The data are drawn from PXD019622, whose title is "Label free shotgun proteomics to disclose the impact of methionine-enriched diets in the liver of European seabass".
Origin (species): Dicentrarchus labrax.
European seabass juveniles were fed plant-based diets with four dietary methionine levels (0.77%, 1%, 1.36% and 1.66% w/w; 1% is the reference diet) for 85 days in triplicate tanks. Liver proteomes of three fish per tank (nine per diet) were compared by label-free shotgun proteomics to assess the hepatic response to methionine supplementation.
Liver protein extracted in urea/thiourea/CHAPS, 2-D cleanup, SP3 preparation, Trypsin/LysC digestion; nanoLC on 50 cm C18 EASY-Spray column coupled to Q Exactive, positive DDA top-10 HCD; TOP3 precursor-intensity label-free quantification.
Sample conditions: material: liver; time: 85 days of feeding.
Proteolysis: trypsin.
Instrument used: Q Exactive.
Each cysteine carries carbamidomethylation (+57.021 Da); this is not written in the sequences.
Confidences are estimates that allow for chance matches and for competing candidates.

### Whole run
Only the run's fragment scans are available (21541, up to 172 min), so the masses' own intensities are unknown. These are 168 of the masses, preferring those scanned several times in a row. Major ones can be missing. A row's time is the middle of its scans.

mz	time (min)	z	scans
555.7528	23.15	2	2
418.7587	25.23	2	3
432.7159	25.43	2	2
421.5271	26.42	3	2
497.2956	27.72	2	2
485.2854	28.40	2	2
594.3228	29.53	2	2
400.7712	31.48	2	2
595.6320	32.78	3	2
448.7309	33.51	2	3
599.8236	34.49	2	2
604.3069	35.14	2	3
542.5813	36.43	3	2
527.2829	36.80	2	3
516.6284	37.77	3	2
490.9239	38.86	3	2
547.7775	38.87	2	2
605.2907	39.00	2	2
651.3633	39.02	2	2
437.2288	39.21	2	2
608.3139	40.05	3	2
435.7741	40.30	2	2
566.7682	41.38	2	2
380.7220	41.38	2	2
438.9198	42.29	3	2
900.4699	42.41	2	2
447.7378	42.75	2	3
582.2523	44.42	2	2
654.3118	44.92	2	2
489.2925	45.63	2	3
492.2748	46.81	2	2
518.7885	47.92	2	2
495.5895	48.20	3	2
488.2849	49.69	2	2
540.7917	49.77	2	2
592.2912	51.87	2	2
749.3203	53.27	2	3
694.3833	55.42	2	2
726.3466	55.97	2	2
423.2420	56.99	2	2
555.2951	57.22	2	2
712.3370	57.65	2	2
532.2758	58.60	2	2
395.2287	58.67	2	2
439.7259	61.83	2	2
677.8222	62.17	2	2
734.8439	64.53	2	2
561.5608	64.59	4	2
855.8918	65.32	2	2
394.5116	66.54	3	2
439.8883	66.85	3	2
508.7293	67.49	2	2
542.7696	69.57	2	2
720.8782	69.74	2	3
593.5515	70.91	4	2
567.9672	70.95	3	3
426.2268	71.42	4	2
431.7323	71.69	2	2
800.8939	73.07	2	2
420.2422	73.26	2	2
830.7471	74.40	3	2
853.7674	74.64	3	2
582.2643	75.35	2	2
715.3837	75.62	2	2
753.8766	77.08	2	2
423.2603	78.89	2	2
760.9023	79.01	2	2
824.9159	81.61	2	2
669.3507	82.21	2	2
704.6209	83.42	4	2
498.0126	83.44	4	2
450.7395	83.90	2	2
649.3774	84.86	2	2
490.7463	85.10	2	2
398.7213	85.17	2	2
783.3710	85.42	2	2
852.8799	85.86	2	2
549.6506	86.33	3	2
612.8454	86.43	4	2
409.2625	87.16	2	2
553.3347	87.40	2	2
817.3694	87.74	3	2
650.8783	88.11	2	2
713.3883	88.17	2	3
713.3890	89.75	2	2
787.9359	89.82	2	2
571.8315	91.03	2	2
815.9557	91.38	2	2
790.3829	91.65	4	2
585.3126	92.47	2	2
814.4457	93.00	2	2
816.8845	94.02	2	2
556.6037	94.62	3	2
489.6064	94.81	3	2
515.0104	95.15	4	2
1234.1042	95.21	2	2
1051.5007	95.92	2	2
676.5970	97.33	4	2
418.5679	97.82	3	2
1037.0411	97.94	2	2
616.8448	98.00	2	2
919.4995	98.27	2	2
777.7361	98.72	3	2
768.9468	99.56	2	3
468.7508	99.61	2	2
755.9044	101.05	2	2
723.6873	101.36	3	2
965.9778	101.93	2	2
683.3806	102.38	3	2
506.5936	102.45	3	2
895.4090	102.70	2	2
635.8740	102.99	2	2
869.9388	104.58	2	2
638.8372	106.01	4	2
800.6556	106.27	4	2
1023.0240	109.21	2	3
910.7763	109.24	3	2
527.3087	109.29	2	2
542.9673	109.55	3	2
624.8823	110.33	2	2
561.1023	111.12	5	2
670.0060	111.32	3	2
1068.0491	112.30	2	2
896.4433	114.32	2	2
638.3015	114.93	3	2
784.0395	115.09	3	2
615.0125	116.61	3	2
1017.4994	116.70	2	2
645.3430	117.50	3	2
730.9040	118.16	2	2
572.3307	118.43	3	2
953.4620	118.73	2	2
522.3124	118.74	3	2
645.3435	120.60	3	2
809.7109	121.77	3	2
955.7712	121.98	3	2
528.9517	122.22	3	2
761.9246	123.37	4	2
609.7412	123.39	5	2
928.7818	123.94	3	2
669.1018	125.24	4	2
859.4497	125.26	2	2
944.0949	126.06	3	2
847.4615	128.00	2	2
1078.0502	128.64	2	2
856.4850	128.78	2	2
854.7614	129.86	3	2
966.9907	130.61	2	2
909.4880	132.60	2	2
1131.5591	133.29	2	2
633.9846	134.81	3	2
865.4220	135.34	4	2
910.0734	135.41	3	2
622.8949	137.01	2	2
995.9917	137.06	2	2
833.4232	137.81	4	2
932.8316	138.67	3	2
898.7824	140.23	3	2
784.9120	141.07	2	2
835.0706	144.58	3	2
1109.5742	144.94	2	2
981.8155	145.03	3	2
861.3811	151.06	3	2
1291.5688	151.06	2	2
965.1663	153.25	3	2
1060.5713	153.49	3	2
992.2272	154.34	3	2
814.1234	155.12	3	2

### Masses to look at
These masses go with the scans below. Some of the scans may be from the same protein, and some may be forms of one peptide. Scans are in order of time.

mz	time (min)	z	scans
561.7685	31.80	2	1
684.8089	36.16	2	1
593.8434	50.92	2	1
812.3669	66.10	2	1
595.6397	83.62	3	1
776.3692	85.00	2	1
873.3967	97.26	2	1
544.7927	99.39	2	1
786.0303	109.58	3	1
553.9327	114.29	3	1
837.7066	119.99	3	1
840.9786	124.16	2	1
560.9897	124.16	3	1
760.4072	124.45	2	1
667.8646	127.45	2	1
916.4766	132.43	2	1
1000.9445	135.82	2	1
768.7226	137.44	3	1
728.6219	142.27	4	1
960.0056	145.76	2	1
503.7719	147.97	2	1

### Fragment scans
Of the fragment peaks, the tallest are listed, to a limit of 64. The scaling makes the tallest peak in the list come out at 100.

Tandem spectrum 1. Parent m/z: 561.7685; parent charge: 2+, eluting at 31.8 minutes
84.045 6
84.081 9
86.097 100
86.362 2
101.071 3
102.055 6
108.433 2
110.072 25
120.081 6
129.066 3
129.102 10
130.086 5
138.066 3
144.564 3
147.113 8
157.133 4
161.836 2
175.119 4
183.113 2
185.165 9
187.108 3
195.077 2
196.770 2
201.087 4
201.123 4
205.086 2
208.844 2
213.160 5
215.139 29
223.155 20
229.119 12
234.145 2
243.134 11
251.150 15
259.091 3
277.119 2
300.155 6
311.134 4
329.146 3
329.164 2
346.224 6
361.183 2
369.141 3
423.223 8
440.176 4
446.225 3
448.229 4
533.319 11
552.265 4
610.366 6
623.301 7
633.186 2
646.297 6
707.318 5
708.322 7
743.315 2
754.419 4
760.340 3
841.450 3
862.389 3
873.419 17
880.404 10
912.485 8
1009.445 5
Fragment assignments:
imm L/I: 86.10
a_2+: 215.14
b_2+: 243.13
y_1-H2O+: 129.10
y_7+: 880.40
imm K-NH3: 84.08
y_3+: 423.22
y_1+: 147.11
y_5+: 623.30
imm E-H2O: 84.05
imm F: 120.08
imm E: 102.06
y_1-NH3+: 130.09
y_8+: 1009.45
int(AE): 201.09
int(EQA-H2O): 311.13
y_4+: 552.27
int(EQA): 329.15
int(EE): 259.09
y_7-H2O+: 862.39
imm Q: 101.07
int(EF): 277.12
Sequence: IEEQAEFEK [99%]
From: SAC domain-containing protein (sacm1la, A0A8P4KLG7)

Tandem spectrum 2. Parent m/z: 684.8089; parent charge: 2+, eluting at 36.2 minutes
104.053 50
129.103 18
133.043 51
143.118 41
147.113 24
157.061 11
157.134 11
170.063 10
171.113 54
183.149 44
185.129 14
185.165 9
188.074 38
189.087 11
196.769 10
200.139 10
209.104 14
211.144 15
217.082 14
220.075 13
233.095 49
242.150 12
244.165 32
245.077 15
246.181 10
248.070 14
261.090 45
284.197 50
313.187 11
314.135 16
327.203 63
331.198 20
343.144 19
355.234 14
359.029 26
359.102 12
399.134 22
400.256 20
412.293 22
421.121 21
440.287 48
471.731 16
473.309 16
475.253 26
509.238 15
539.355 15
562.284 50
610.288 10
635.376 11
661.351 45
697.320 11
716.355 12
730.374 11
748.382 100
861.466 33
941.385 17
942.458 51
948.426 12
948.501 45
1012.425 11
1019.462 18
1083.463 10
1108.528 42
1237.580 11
Fragment assignments:
y_8+: 748.38
imm C(cam): 133.04
y_6+: 562.28
imm M: 104.05
a_2+: 233.10
y_10+: 948.50
b_2+: 261.09
y_7+: 661.35
y_11+: 1108.53
y_9+: 861.47
y_2+: 244.17
y_5+: 475.25
y_1+: 147.11
b_3+: 421.12
y_3+: 331.20
y_1-H2O+: 129.10
y_12+: 1237.58
y_3-H2O+: 313.19
y_8-H2O+: 730.37
y_12-H2O++: 610.29
Sequence: MECSLSVSGSSPK [99%]
From: Ig-like domain-containing protein (A0A8C4IYC4)
Probable co-eluting peptide: GILAADESTGTM[Oxidation]GK (2+, m/z 683.83): b_2+ 171.11, b_3+ 284.20, b_4+ 355.23, y_5+ 509.24, y_7+ 697.32, y_9+ 941.39, y_10+ 1012.43, y_11+ 1083.46

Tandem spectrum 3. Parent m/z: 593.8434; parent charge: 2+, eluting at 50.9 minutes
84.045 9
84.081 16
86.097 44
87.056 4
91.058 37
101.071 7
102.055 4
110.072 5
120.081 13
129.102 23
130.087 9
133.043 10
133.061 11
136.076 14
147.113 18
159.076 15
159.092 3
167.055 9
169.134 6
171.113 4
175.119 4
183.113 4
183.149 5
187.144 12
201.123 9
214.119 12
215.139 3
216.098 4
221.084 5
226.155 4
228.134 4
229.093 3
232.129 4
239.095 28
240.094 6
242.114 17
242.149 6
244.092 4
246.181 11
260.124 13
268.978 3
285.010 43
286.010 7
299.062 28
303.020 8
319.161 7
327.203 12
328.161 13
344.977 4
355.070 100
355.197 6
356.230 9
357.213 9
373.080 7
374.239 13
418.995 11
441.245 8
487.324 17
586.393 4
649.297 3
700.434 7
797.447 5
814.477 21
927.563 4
Fragment assignments:
imm L/I: 86.10
y_1-H2O+: 129.10
y_7+: 814.48
y_1+: 147.11
b_3-H2O+: 242.11
y_4+: 487.32
imm K-NH3: 84.08
b_2+: 159.08
b_3+: 260.12
int(NNV): 328.16
y_3+: 374.24
int(NVI): 327.20
y_2+: 246.18
y_1-NH3+: 130.09
imm Q-NH3: 84.05
y_3-H2O+: 356.23
y_3-NH3+: 357.21
int(INNV): 441.25
y_6+: 700.43
imm Q: 101.07
b_4-H2O+: 355.20
y_7-NH3+: 797.45
y_8+: 927.56
imm N: 87.06
a_3+: 232.13
y_5+: 586.39
Sequence: TGTINNVIQVK [99%]
From: Protein kinase, AMP-activated, beta 1 non-catalytic subunit, b (prkab1b, A0A8C4F5D9)

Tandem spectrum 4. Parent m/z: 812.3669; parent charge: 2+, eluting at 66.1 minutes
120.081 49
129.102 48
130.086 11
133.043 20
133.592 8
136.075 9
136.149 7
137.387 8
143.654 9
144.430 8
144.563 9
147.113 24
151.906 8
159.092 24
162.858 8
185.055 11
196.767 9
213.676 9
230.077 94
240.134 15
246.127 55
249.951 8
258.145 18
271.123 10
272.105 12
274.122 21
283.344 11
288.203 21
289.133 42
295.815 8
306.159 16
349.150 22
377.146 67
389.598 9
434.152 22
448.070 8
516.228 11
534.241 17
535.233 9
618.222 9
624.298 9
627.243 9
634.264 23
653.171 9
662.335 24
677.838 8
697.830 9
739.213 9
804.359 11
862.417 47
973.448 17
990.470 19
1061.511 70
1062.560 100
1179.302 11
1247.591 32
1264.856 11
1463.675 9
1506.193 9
Fragment assignments:
b_2+: 230.08
y_9+: 1061.51
b_3+: 377.15
imm F: 120.08
y_1-H2O+: 129.10
y_7+: 862.42
y_10+: 1247.59
y_1+: 147.11
imm W: 159.09
y_5+: 662.34
b_5+: 634.26
a_3+: 349.15
y_8+: 990.47
y_2-H2O+: 258.15
y_4+: 534.24
y_8-NH3+: 973.45
y_4-H2O+: 516.23
y_1-NH3+: 130.09
y_11++: 697.83
y_10++: 624.30
Sequence: DNFWAQAEKEEEK [99%]
From: Drebrin-like b (dbnlb, A0A8C4GRD0)

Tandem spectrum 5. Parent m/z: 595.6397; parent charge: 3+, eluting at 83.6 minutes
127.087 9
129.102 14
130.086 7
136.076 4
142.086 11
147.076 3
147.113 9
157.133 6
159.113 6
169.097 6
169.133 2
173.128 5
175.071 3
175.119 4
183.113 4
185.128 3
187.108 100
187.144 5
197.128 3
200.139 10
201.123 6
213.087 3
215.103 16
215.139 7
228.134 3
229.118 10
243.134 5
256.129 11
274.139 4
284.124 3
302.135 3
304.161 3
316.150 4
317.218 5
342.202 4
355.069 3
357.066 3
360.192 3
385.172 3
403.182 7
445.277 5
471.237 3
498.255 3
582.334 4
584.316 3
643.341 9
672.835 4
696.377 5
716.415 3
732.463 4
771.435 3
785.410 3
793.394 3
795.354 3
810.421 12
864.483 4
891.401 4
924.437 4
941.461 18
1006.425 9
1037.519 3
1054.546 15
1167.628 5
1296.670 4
Fragment assignments: none made
Sequence: no reliable match

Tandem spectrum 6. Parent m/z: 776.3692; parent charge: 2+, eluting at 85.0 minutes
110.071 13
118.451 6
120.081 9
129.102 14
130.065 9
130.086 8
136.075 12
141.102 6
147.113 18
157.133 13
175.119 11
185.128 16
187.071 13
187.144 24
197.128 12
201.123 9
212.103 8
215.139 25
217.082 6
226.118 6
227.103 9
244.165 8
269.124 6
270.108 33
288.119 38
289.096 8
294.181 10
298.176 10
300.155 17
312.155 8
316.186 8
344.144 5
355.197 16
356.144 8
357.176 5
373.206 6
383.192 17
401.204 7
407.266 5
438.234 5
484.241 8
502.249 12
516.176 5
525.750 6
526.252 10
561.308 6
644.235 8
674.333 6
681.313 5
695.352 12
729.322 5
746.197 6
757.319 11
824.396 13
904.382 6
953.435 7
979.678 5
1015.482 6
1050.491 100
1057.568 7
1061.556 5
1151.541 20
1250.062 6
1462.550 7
Fragment assignments:
y_8+: 1050.49
b_3+: 288.12
b_3-H2O+: 270.11
int(TL): 215.14
int(TL-CO): 187.14
y_9+: 1151.54
y_1+: 147.11
b_4-H2O+: 383.19
y_1-H2O+: 129.10
b_2+: 187.07
y_6+: 824.40
int(TL-H2O): 197.13
y_5+: 695.35
b_5+: 502.25
int(PEECQL): 757.32
y_2+: 294.18
int(TLT-H2O): 298.18
imm F: 120.08
int(PE): 227.10
y_1-NH3+: 130.09
int(PEECQ): 644.24
b_5-H2O+: 484.24
int(CQ): 289.10
int(PEE): 356.14
int(TLT): 316.19
y_7+: 953.44
b_4+: 401.20
int(DT): 217.08
y_8++: 525.75
a_4+: 373.21
y_11-H2O++: 674.33
int(PEEC): 516.18
y_3+: 407.27
Sequence: ADTLTPEECQLFK [99%]
From: a variant or close relative of Septin (LOC127358032, A0A8C4GPC4)

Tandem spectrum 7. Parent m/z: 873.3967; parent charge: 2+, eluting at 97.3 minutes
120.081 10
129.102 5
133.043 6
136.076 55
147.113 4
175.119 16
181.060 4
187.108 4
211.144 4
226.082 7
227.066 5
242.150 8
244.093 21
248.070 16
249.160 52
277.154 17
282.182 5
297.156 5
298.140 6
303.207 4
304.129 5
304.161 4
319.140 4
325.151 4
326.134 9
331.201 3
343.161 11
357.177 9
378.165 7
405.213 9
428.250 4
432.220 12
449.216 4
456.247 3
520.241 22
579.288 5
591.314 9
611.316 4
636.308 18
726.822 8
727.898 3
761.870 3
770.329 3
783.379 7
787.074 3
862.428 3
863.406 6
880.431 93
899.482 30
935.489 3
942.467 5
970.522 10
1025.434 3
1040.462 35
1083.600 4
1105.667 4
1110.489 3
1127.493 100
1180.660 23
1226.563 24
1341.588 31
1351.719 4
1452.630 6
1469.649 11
Fragment assignments:
y_9+: 1127.49
y_7+: 880.43
imm Y: 136.08
a_2+: 249.16
y_8+: 1040.46
y_11+: 1341.59
y_10+: 1226.56
b_4+: 520.24
int(QD): 244.09
y_5+: 636.31
b_2+: 277.15
y_1+: 175.12
int(SC): 248.07
y_3+: 432.22
y_12+: 1469.65
int(QDV): 343.16
imm F: 120.08
int(LQD): 357.18
b_3+: 405.21
int(LQ): 242.15
y_6+: 783.38
y_12-NH3+: 1452.63
imm C(cam): 133.04
y_7-NH3+: 863.41
y_4+: 579.29
int(VS): 187.11
y_2+: 304.16
int(PFGF): 449.22
y_7-H2O+: 862.43
int(LQDV): 456.25
b_9+: 1110.49
Sequence: YLQDVSCPFGFQER [90%]
From: RNA transcription, translation and transport factor protein (rtraf, A0A8P4KFZ1)

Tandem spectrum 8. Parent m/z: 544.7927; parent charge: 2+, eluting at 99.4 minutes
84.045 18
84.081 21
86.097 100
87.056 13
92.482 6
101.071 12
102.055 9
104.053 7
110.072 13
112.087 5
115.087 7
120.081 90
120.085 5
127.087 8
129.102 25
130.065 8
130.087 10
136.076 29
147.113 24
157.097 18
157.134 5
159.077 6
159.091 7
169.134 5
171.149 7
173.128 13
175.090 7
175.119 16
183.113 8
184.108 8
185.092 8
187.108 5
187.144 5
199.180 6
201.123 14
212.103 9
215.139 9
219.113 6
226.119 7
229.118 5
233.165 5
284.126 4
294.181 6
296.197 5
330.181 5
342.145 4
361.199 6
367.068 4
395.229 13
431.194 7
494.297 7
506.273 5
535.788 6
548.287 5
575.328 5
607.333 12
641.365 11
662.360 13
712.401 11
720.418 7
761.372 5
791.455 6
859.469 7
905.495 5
Fragment assignments:
imm F: 120.08
y_1-H2O+: 129.10
y_1+: 147.11
imm K-NH3: 84.08
imm Q-NH3: 84.05
y_3+: 395.23
a_1+: 101.07
y_6+: 712.40
y_5+: 641.37
y_1-NH3+: 130.09
b_2-H2O+: 212.10
y_4+: 494.30
b_4-NH3+: 431.19
y_7+: 859.47
y_2+: 294.18
precursor-H2O++: 535.79
Sequence: QTFAFVTFK [99%]
From: tRNA (uracil(54)-C(5))-methyltransferase (trmt2a, A0A8C4I007)

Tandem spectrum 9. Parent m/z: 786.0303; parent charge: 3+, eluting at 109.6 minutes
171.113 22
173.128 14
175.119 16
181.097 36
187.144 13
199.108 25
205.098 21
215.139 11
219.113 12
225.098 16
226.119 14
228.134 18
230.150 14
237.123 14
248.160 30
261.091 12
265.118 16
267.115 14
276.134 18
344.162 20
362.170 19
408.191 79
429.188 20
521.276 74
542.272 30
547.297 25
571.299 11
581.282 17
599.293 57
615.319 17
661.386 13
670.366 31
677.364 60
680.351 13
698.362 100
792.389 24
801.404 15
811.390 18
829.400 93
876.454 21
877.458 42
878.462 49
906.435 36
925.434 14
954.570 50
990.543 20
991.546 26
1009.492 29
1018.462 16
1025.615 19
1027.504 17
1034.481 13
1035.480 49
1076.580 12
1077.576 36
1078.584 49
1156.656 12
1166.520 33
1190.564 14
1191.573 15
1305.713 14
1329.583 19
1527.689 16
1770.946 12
Fragment assignments:
b_7+: 698.36
b_8+: 829.40
y_3+: 408.19
y_4+: 521.28
y_6+: 677.36
b_6+: 599.29
y_9+: 1035.48
y_8+: 906.44
int(PT-H2O): 181.10
y_10+: 1166.52
a_7+: 670.37
y_2+: 248.16
b_5+: 542.27
b_10-H2O+: 1009.49
int(PT): 199.11
y_7+: 792.39
int(LG): 171.11
int(GF): 205.10
int(PTY-H2O): 344.16
b_4+: 429.19
y_11+: 1329.58
int(PTY): 362.17
b_8-H2O+: 811.39
b_6-H2O+: 581.28
b_10+: 1027.50
int(TY): 265.12
y_13+: 1527.69
b_2+: 225.10
a_8+: 801.40
b_11+ M+1: 1191.57
y_2-H2O+: 230.15
int(TY-CO): 237.12
b_11+: 1190.56
b_7-H2O+: 680.35
int(ME): 261.09
a_6+: 571.30
Sequence: HSGFLGVMPTYMENDGVLCTK [99%]
From: Ketimine reductase mu-crystallin (CRYM, E6ZGP4)

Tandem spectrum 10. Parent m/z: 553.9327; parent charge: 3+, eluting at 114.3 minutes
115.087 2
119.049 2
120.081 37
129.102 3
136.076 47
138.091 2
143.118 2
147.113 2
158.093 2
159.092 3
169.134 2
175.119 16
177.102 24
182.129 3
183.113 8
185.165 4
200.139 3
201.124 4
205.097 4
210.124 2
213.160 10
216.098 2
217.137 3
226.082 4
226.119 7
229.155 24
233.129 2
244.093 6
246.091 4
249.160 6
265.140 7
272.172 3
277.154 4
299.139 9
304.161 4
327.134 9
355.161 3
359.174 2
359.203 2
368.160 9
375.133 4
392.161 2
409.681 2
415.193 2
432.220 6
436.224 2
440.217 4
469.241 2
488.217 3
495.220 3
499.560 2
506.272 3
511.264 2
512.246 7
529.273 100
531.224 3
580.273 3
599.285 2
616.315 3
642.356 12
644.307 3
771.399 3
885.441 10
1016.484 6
Fragment assignments:
y_4+: 529.27
imm Y: 136.08
imm F: 120.08
a_2+: 177.10
y_1+: 175.12
y_5+: 642.36
y_7+: 885.44
int(YY-CO): 299.14
int(YY): 327.13
b_3+: 368.16
y_4++: 265.14
y_4-NH3+: 512.25
int(PQ): 226.12
y_3+: 432.22
int(NE): 244.09
y_8+: 1016.48
int(YL-CO): 249.16
int(MN): 246.09
int(NE-H2O): 226.08
int(YL): 277.15
b_2+: 205.10
y_2+: 304.16
int(MNE): 375.13
int(YYL): 440.22
int(PQE): 355.16
y_6+: 771.40
b_4+: 531.22
b_5+: 644.31
a_5+: 616.32
int(LMNE): 488.22
y_1-NH3+: 158.09
y_3-NH3+: 415.19
int(LMN): 359.17
int(NE-CO): 216.10
y_4-H2O+: 511.26
Sequence: GFYYLMNELPQER [99%]
From: Long-chain specific acyl-CoA dehydrogenase, mitochondrial (acadl, A0A8C4IX49)

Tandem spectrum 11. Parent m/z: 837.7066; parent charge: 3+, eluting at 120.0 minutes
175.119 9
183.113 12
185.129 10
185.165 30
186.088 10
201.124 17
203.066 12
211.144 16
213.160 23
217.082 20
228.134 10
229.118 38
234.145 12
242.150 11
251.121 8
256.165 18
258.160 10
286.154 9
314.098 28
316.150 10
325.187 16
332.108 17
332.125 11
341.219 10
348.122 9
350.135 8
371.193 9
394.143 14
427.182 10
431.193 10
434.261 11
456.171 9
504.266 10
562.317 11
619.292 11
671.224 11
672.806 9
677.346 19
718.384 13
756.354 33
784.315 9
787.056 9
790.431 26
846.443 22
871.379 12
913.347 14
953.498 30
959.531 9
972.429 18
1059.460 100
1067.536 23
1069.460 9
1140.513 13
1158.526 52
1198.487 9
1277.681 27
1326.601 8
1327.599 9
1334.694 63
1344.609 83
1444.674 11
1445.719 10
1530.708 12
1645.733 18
Fragment assignments:
y_9+: 1059.46
y_11+: 1344.61
y_10+: 1158.53
y_6+: 756.35
int(DSE-H2O): 314.10
y_14+: 1645.73
y_8+: 972.43
b_3+: 256.17
int(DSE): 332.11
int(MFD): 394.14
y_10-H2O+: 1140.51
y_13+: 1530.71
y_7+: 871.38
y_5+: 619.29
int(FDS-H2O): 332.13
y_4+: 504.27
int(LDS): 316.15
int(SEM): 348.12
y_11++: 672.81
b_4+: 371.19
y_11-H2O+ M+1: 1327.60
int(FDS): 350.14
y_11-H2O+: 1326.60
Sequence: AALDSEMFDSVWVSTDHDDIEK via the M+1 peak [99%]
From: N-acylneuraminate cytidylyltransferase (A0A8C4HC24)

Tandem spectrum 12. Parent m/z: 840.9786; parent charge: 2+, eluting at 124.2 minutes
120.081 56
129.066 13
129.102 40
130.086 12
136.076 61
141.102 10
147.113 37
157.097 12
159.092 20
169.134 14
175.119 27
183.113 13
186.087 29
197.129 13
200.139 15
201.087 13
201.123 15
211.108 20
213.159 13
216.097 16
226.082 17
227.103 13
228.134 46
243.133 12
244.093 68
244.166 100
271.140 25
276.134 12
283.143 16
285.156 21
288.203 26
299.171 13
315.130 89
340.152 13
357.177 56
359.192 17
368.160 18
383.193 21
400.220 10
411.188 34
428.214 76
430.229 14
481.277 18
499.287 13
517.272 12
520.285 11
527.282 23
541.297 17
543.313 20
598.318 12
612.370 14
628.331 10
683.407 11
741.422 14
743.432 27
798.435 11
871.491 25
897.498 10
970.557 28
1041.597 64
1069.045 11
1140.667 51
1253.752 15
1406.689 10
Fragment assignments:
y_2+: 244.17
int(NEA): 315.13
b_4+: 428.21
int(NE): 244.09
y_10+: 1041.60
b_3+: 357.18
y_11+: 1140.67
b_2+: 228.13
y_1-H2O+: 129.10
y_1+: 147.11
b_4-NH3+: 411.19
y_9+: 970.56
y_7+: 743.43
y_8+: 871.49
b_2-NH3+: 211.11
y_5+: 543.31
y_3+: 359.19
int(NE-H2O): 226.08
b_5+: 541.30
int(QS): 216.10
a_2+: 200.14
int(SI): 201.12
y_12+: 1253.75
y_4+: 430.23
int(IV): 213.16
int(EA): 201.09
b_3-NH3+: 340.15
int(AVQ): 299.17
int(SI-H2O): 183.11
y_1-NH3+: 130.09
a_4+: 400.22
Sequence: INEAIVAVQSIIADPK [99%]
From: RNA transcription, translation and transport factor protein (rtraf, A0A8P4KFZ1)

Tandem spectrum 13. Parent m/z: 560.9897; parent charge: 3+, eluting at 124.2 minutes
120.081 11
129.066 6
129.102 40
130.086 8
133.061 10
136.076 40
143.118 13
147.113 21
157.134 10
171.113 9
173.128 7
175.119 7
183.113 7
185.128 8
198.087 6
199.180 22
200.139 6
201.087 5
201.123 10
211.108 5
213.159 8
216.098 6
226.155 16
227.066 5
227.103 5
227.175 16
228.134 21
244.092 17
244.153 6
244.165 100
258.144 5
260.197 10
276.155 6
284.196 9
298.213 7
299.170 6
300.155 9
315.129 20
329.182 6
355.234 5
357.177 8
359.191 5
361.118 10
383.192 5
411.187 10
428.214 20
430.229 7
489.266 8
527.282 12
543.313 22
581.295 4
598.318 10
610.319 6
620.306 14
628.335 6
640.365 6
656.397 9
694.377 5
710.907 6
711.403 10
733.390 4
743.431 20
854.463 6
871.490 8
The same neutral mass as scan 12, in a different charge state and at about the same time. Shared peaks include scan 12's b_4+, y_1+, y_2+, y_3+, y_4+, y_5+, y_7+ and y_8+.
Fragment assignments:
y_2+: 244.17
y_1-H2O+: 129.10
int(II-CO): 199.18
y_5+: 543.31
y_1+: 147.11
b_2+: 228.13
int(NEA): 315.13
b_4+: 428.21
y_7+: 743.43
int(NE): 244.09
int(II): 227.18
y_2-H2O+: 226.16
int(VA-CO): 143.12
int(AI-CO): 157.13
int(SI): 201.12
b_4-NH3+: 411.19
b_7+: 711.40
int(IAD): 300.16
y_6+: 656.40
int(VA): 171.11
int(AIV): 284.20
int(AI): 185.13
y_1-NH3+: 130.09
y_8+: 871.49
int(IV): 213.16
b_3+: 357.18
y_4+: 430.23
int(SI-CO): 173.13
int(IIA): 298.21
int(SI-H2O): 183.11
a_2+: 200.14
int(AVQ): 299.17
a_3+: 329.18
b_6+: 640.37
y_8-NH3+: 854.46
int(QS): 216.10
int(QS-H2O): 198.09
b_2-NH3+: 211.11
b_7-NH3+: 694.38
int(EA): 201.09
int(AIVA): 355.23
y_3+: 359.19
Sequence: INEAIVAVQSIIADPK [99%]
From: RNA transcription, translation and transport factor protein (rtraf, A0A8P4KFZ1)

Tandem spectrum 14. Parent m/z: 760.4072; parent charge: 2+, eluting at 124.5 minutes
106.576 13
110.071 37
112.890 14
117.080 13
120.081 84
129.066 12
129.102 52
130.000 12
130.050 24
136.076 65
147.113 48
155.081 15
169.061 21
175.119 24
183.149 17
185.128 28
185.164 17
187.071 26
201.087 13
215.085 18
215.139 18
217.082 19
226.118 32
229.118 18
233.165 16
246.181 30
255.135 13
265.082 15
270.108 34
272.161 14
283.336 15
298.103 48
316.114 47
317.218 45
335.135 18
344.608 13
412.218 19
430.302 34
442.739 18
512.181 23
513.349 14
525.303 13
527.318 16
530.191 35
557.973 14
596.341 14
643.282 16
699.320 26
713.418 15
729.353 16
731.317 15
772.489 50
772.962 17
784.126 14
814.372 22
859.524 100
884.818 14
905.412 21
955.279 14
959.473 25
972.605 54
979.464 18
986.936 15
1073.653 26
Fragment assignments:
y_9+: 859.52
y_10+: 972.61
y_1-H2O+: 129.10
y_8+: 772.49
b_3-H2O+: 298.10
y_1+: 147.11
b_3+: 316.11
y_3+: 317.22
b_5-H2O+: 530.19
y_4+: 430.30
y_2+: 246.18
y_11+: 1073.65
b_2+: 187.07
b_2-H2O+: 169.06
int(SAL): 272.16
Sequence: EGEMTLSSALALAVK [99%]
From: Proteasome subunit alpha type (LOC127351141, A0A8C4I413)

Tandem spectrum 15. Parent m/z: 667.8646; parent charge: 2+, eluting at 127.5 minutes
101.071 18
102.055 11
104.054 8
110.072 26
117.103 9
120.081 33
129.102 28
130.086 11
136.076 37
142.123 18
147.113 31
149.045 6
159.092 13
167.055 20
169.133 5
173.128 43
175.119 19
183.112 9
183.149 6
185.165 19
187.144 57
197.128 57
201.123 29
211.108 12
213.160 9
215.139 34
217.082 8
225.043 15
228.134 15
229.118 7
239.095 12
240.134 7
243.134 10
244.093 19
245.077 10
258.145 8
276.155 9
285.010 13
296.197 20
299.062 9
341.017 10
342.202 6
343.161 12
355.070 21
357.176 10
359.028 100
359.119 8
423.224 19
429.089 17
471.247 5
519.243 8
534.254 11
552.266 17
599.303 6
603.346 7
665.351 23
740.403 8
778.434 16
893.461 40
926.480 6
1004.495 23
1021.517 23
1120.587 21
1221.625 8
Fragment assignments:
b_2-H2O+: 197.13
a_2+: 187.14
y_7+: 893.46
b_2+: 215.14
imm F: 120.08
y_1+: 147.11
y_1-H2O+: 129.10
y_8-NH3+: 1004.50
y_8+: 1021.52
y_5+: 665.35
y_9+: 1120.59
b_3-H2O+: 296.20
y_3+: 423.22
imm Q: 101.07
y_4+: 552.27
y_6+: 778.43
int(VQD): 343.16
imm E: 102.06
y_4-H2O+: 534.25
y_1-NH3+: 130.09
int(QDI): 357.18
y_2+: 276.16
int(LEFE): 519.24
y_10+: 1221.63
y_2-H2O+: 258.15
int(DIL): 342.20
int(DILE): 471.25
Sequence: ITVQDILEFEK [99%]
From: DnaJ homolog subfamily C member 9 (dnajc9, A0A8P4KDM8)

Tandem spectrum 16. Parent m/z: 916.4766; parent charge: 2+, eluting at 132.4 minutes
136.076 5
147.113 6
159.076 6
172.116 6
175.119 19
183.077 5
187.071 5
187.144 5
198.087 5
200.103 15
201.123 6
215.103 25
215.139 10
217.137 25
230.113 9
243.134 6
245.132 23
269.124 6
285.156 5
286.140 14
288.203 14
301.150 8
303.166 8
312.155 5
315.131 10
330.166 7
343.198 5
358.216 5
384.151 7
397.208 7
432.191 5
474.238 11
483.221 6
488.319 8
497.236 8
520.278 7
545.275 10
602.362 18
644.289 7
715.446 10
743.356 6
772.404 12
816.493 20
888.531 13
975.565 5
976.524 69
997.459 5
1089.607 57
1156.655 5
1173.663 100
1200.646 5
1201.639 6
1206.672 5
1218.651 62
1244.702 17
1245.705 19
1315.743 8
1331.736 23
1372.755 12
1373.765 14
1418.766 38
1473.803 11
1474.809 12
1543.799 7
Fragment assignments:
y_8+: 976.52
y_10+: 1218.65
y_9+: 1089.61
y_12+: 1418.77
b_2+: 215.10
y_11+: 1331.74
y_7+: 816.49
y_1+: 175.12
y_5+: 602.36
int(AQ): 200.10
b_3+: 286.14
y_2+: 288.20
int(DAQ): 315.13
y_6+: 715.45
int(TL): 215.14
y_4+: 488.32
int(SLE): 330.17
int(SL): 201.12
int(LE): 243.13
int(DA-CO): 159.08
b_5-H2O+: 483.22
b_7+: 743.36
y_10-H2O+ M+1: 1201.64
int(DA): 187.07
int(SLE-H2O): 312.16
y_10-H2O+: 1200.65
int(TL-CO): 187.14
Sequence: VDAQSLEICTLNSIIR [90%]
From: SKICH domain-containing protein (calcoco2, A0A8C4NZ08)

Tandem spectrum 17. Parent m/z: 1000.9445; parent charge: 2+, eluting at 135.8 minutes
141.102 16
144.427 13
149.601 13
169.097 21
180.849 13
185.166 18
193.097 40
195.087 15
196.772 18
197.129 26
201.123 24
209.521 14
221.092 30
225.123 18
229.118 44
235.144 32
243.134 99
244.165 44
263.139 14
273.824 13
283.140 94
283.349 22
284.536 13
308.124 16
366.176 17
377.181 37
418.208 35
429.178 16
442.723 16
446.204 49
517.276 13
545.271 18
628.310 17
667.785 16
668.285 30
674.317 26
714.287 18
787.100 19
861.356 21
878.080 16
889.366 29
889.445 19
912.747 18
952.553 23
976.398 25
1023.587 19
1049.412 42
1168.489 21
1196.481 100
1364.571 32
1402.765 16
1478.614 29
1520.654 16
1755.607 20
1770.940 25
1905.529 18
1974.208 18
Fragment assignments:
b_11+: 1196.48
y_2-H2O+: 243.13
int(PAN): 283.14
int(PANY): 446.20
b_10+: 1049.41
a_2+: 193.10
int(NYV): 377.18
b_13+: 1364.57
b_2+: 221.09
b_14+: 1478.61
int(PANYVE): 674.32
b_8+: 861.36
a_11+: 1168.49
b_7+: 714.29
int(PANYV): 545.27
b_3+: 308.12
Sequence: GYSPDGHFGMFPANYVEL [90%]
From: Drebrin-like b (dbnlb, A0A8C4GRD0)

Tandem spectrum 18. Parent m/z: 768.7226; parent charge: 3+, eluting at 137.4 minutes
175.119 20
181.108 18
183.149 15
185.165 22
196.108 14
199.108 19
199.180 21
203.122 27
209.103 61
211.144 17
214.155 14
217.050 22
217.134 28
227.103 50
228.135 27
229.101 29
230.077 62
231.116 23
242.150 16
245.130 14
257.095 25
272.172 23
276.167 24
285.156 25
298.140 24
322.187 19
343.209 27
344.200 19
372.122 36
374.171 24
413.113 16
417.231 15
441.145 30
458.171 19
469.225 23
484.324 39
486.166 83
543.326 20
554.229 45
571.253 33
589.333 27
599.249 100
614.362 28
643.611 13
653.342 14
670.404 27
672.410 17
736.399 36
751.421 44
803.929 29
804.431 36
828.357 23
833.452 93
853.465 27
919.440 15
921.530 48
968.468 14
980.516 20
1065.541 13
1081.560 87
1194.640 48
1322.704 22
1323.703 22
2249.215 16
Fragment assignments: none made
Sequence: unidentified

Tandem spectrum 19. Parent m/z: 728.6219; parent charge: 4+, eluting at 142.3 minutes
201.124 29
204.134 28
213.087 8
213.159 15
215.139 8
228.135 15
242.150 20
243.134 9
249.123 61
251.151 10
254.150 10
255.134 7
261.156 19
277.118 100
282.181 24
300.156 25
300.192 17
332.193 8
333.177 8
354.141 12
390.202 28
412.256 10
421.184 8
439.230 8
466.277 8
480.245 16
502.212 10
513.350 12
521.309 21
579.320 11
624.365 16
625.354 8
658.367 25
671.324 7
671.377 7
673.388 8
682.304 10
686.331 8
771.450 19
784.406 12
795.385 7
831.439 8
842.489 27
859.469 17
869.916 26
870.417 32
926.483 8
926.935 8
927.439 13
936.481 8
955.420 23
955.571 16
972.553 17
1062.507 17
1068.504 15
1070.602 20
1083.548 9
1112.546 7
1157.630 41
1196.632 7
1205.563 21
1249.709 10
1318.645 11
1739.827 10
Fragment assignments:
b_2+: 277.12
a_2+: 249.12
y_15++ M+1: 870.42
y_2+: 204.13
b_3+: 390.20
y_15++: 869.92
int(IVS-H2O): 282.18
y_8+: 955.42
y_10+: 1205.56
y_19++: 1062.51
int(IVS): 300.19
y_4+: 480.25
y_9+: 1068.50
y_16++ M+1: 927.44
y_11+: 1318.65
y_6+: 682.30
int(PDAH): 421.18
y_3+: 333.18
y_16++: 926.94
int(PDAHLH): 671.32
b_6-H2O+: 671.38
y_7+: 795.39
Sequence: FEIVSLVGTLNPDAHLHICLSDFEGK [99%]
From: PPC domain-containing protein (LOC127368665, A0A8C4FAV6)

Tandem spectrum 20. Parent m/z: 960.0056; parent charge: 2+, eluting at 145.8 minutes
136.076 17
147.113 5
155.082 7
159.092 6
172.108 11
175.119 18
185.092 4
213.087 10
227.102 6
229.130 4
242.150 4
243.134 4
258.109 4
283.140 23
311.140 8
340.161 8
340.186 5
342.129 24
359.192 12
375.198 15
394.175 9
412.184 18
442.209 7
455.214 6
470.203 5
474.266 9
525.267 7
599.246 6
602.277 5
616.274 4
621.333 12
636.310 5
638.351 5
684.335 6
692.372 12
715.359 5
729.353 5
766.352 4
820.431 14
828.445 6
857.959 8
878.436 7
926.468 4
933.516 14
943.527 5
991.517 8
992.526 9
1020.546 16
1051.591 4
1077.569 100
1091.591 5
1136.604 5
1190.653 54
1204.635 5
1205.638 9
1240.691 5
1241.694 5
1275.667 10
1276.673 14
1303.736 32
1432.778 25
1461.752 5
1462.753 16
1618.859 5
Fragment assignments:
y_10+: 1077.57
y_11+: 1190.65
y_12+: 1303.74
y_13+: 1432.78
int(PGQ): 283.14
y_1+: 175.12
int(PGQE): 412.18
y_9+: 1020.55
y_3+: 375.20
y_8+: 933.52
y_7+: 820.43
y_5+: 621.33
y_6+: 692.37
y_4+: 474.27
y_16++: 857.96
int(GPGQ): 340.16
int(PGQEL): 525.27
int(GP): 155.08
b_6-NH3+: 599.25
b_5-NH3+: 470.20
b_7+: 729.35
int(PGQELL): 638.35
int(QE): 258.11
int(LQ): 242.15
int(EL): 243.13
b_6+: 616.27
Sequence: FGPGQELLGSLQAFVAER [99%]
From: PPC domain-containing protein (LOC127368665, A0A8C4FAV6)

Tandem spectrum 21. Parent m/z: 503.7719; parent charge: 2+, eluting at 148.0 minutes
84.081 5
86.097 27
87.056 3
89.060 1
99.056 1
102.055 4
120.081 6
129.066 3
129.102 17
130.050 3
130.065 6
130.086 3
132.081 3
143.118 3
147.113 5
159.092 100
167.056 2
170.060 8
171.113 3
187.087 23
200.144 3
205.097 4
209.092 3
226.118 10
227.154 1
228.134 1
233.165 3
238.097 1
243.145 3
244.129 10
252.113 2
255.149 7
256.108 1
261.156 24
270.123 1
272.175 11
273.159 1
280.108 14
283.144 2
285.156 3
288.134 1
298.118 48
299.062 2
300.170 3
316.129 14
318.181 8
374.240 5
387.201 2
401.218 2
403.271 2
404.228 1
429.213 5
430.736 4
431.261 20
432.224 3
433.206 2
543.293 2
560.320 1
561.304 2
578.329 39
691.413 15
Fragment assignments:
imm W: 159.09
b_2-H2O+: 298.12
y_5+: 578.33
imm L/I: 86.10
y_2+: 261.16
y_4+: 431.26
y_1-H2O+: 129.10
y_6+: 691.41
b_2+: 316.13
int(WL-CO): 272.18
y_2-NH3+: 244.13
int(LFG): 318.18
imm F: 120.08
y_1+: 147.11
y_3+: 374.24
b_3+: 429.21
imm K-NH3: 84.08
y_7-NH3++: 430.74
int(FG): 205.10
a_1+: 102.06
y_2-H2O+: 243.15
y_1-NH3+: 130.09
int(WL): 300.17
int(GL-CO): 143.12
int(FGLN): 432.22
int(GL): 171.11
int(GLN): 285.16
b_1+: 130.05
imm N: 87.06
y_5-NH3+: 561.30
a_3+: 401.22
a_2+: 288.13
int(LN): 228.13
Sequence: [Acetyl]-SWLFGLNK [99%]
From: AAA+ ATPase domain-containing protein (atad3, A0A8P4FW10)

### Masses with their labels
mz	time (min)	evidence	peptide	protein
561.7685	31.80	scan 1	IEEQAEFEK	sacm1la
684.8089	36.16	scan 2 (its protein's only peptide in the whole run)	MECSLSVSGSSPK	Ig-like domain-containing protein (A0A8C4IYC4) (rests on one peptide)
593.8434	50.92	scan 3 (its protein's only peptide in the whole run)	TGTINNVIQVK	prkab1b (rests on one peptide)
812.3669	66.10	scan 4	DNFWAQAEKEEEK	dbnlb
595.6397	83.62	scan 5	no label	-
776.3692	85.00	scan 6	ADTLTPEECQLFK	a variant or close relative of Septin (A0A8C4GPC4)
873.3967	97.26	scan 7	YLQDVSCPFGFQER	rtraf
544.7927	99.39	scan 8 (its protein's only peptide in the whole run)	QTFAFVTFK	trmt2a (rests on one peptide)
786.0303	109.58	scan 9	HSGFLGVMPTYMENDGVLCTK	CRYM
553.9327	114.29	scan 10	GFYYLMNELPQER	acadl
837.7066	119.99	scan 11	AALDSEMFDSVWVSTDHDDIEK via the M+1 peak	N-acylneuraminate cytidylyltransferase (A0A8C4HC24)
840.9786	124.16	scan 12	INEAIVAVQSIIADPK	rtraf
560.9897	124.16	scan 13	INEAIVAVQSIIADPK	rtraf
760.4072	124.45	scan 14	EGEMTLSSALALAVK	Proteasome subunit alpha type (A0A8C4I413)
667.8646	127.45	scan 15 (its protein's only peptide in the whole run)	ITVQDILEFEK	dnajc9 (rests on one peptide)
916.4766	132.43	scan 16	VDAQSLEICTLNSIIR	calcoco2
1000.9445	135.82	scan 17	GYSPDGHFGMFPANYVEL	dbnlb
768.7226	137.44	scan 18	no label	-
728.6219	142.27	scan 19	FEIVSLVGTLNPDAHLHICLSDFEGK	PPC domain-containing protein (A0A8C4FAV6)
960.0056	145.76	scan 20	FGPGQELLGSLQAFVAER	PPC domain-containing protein (A0A8C4FAV6)
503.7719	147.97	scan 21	[Acetyl]-SWLFGLNK	atad3

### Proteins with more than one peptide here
- Scans 4 and 17: 2 peptides of Drebrin-like b (dbnlb, A0A8C4GRD0). These scans cover residues 178-190 and 464-481 of its 482 residues.
- Scans 7, 12 and 13: 2 peptides of RNA transcription, translation and transport factor protein (rtraf, A0A8P4KFZ1). These scans cover residues 63-76 and 217-232 of its 242 residues.
- Scans 19 and 20: 2 peptides of PPC domain-containing protein (LOC127368665, A0A8C4FAV6). These scans cover residues 36-53 and 92-117 of its 169 residues.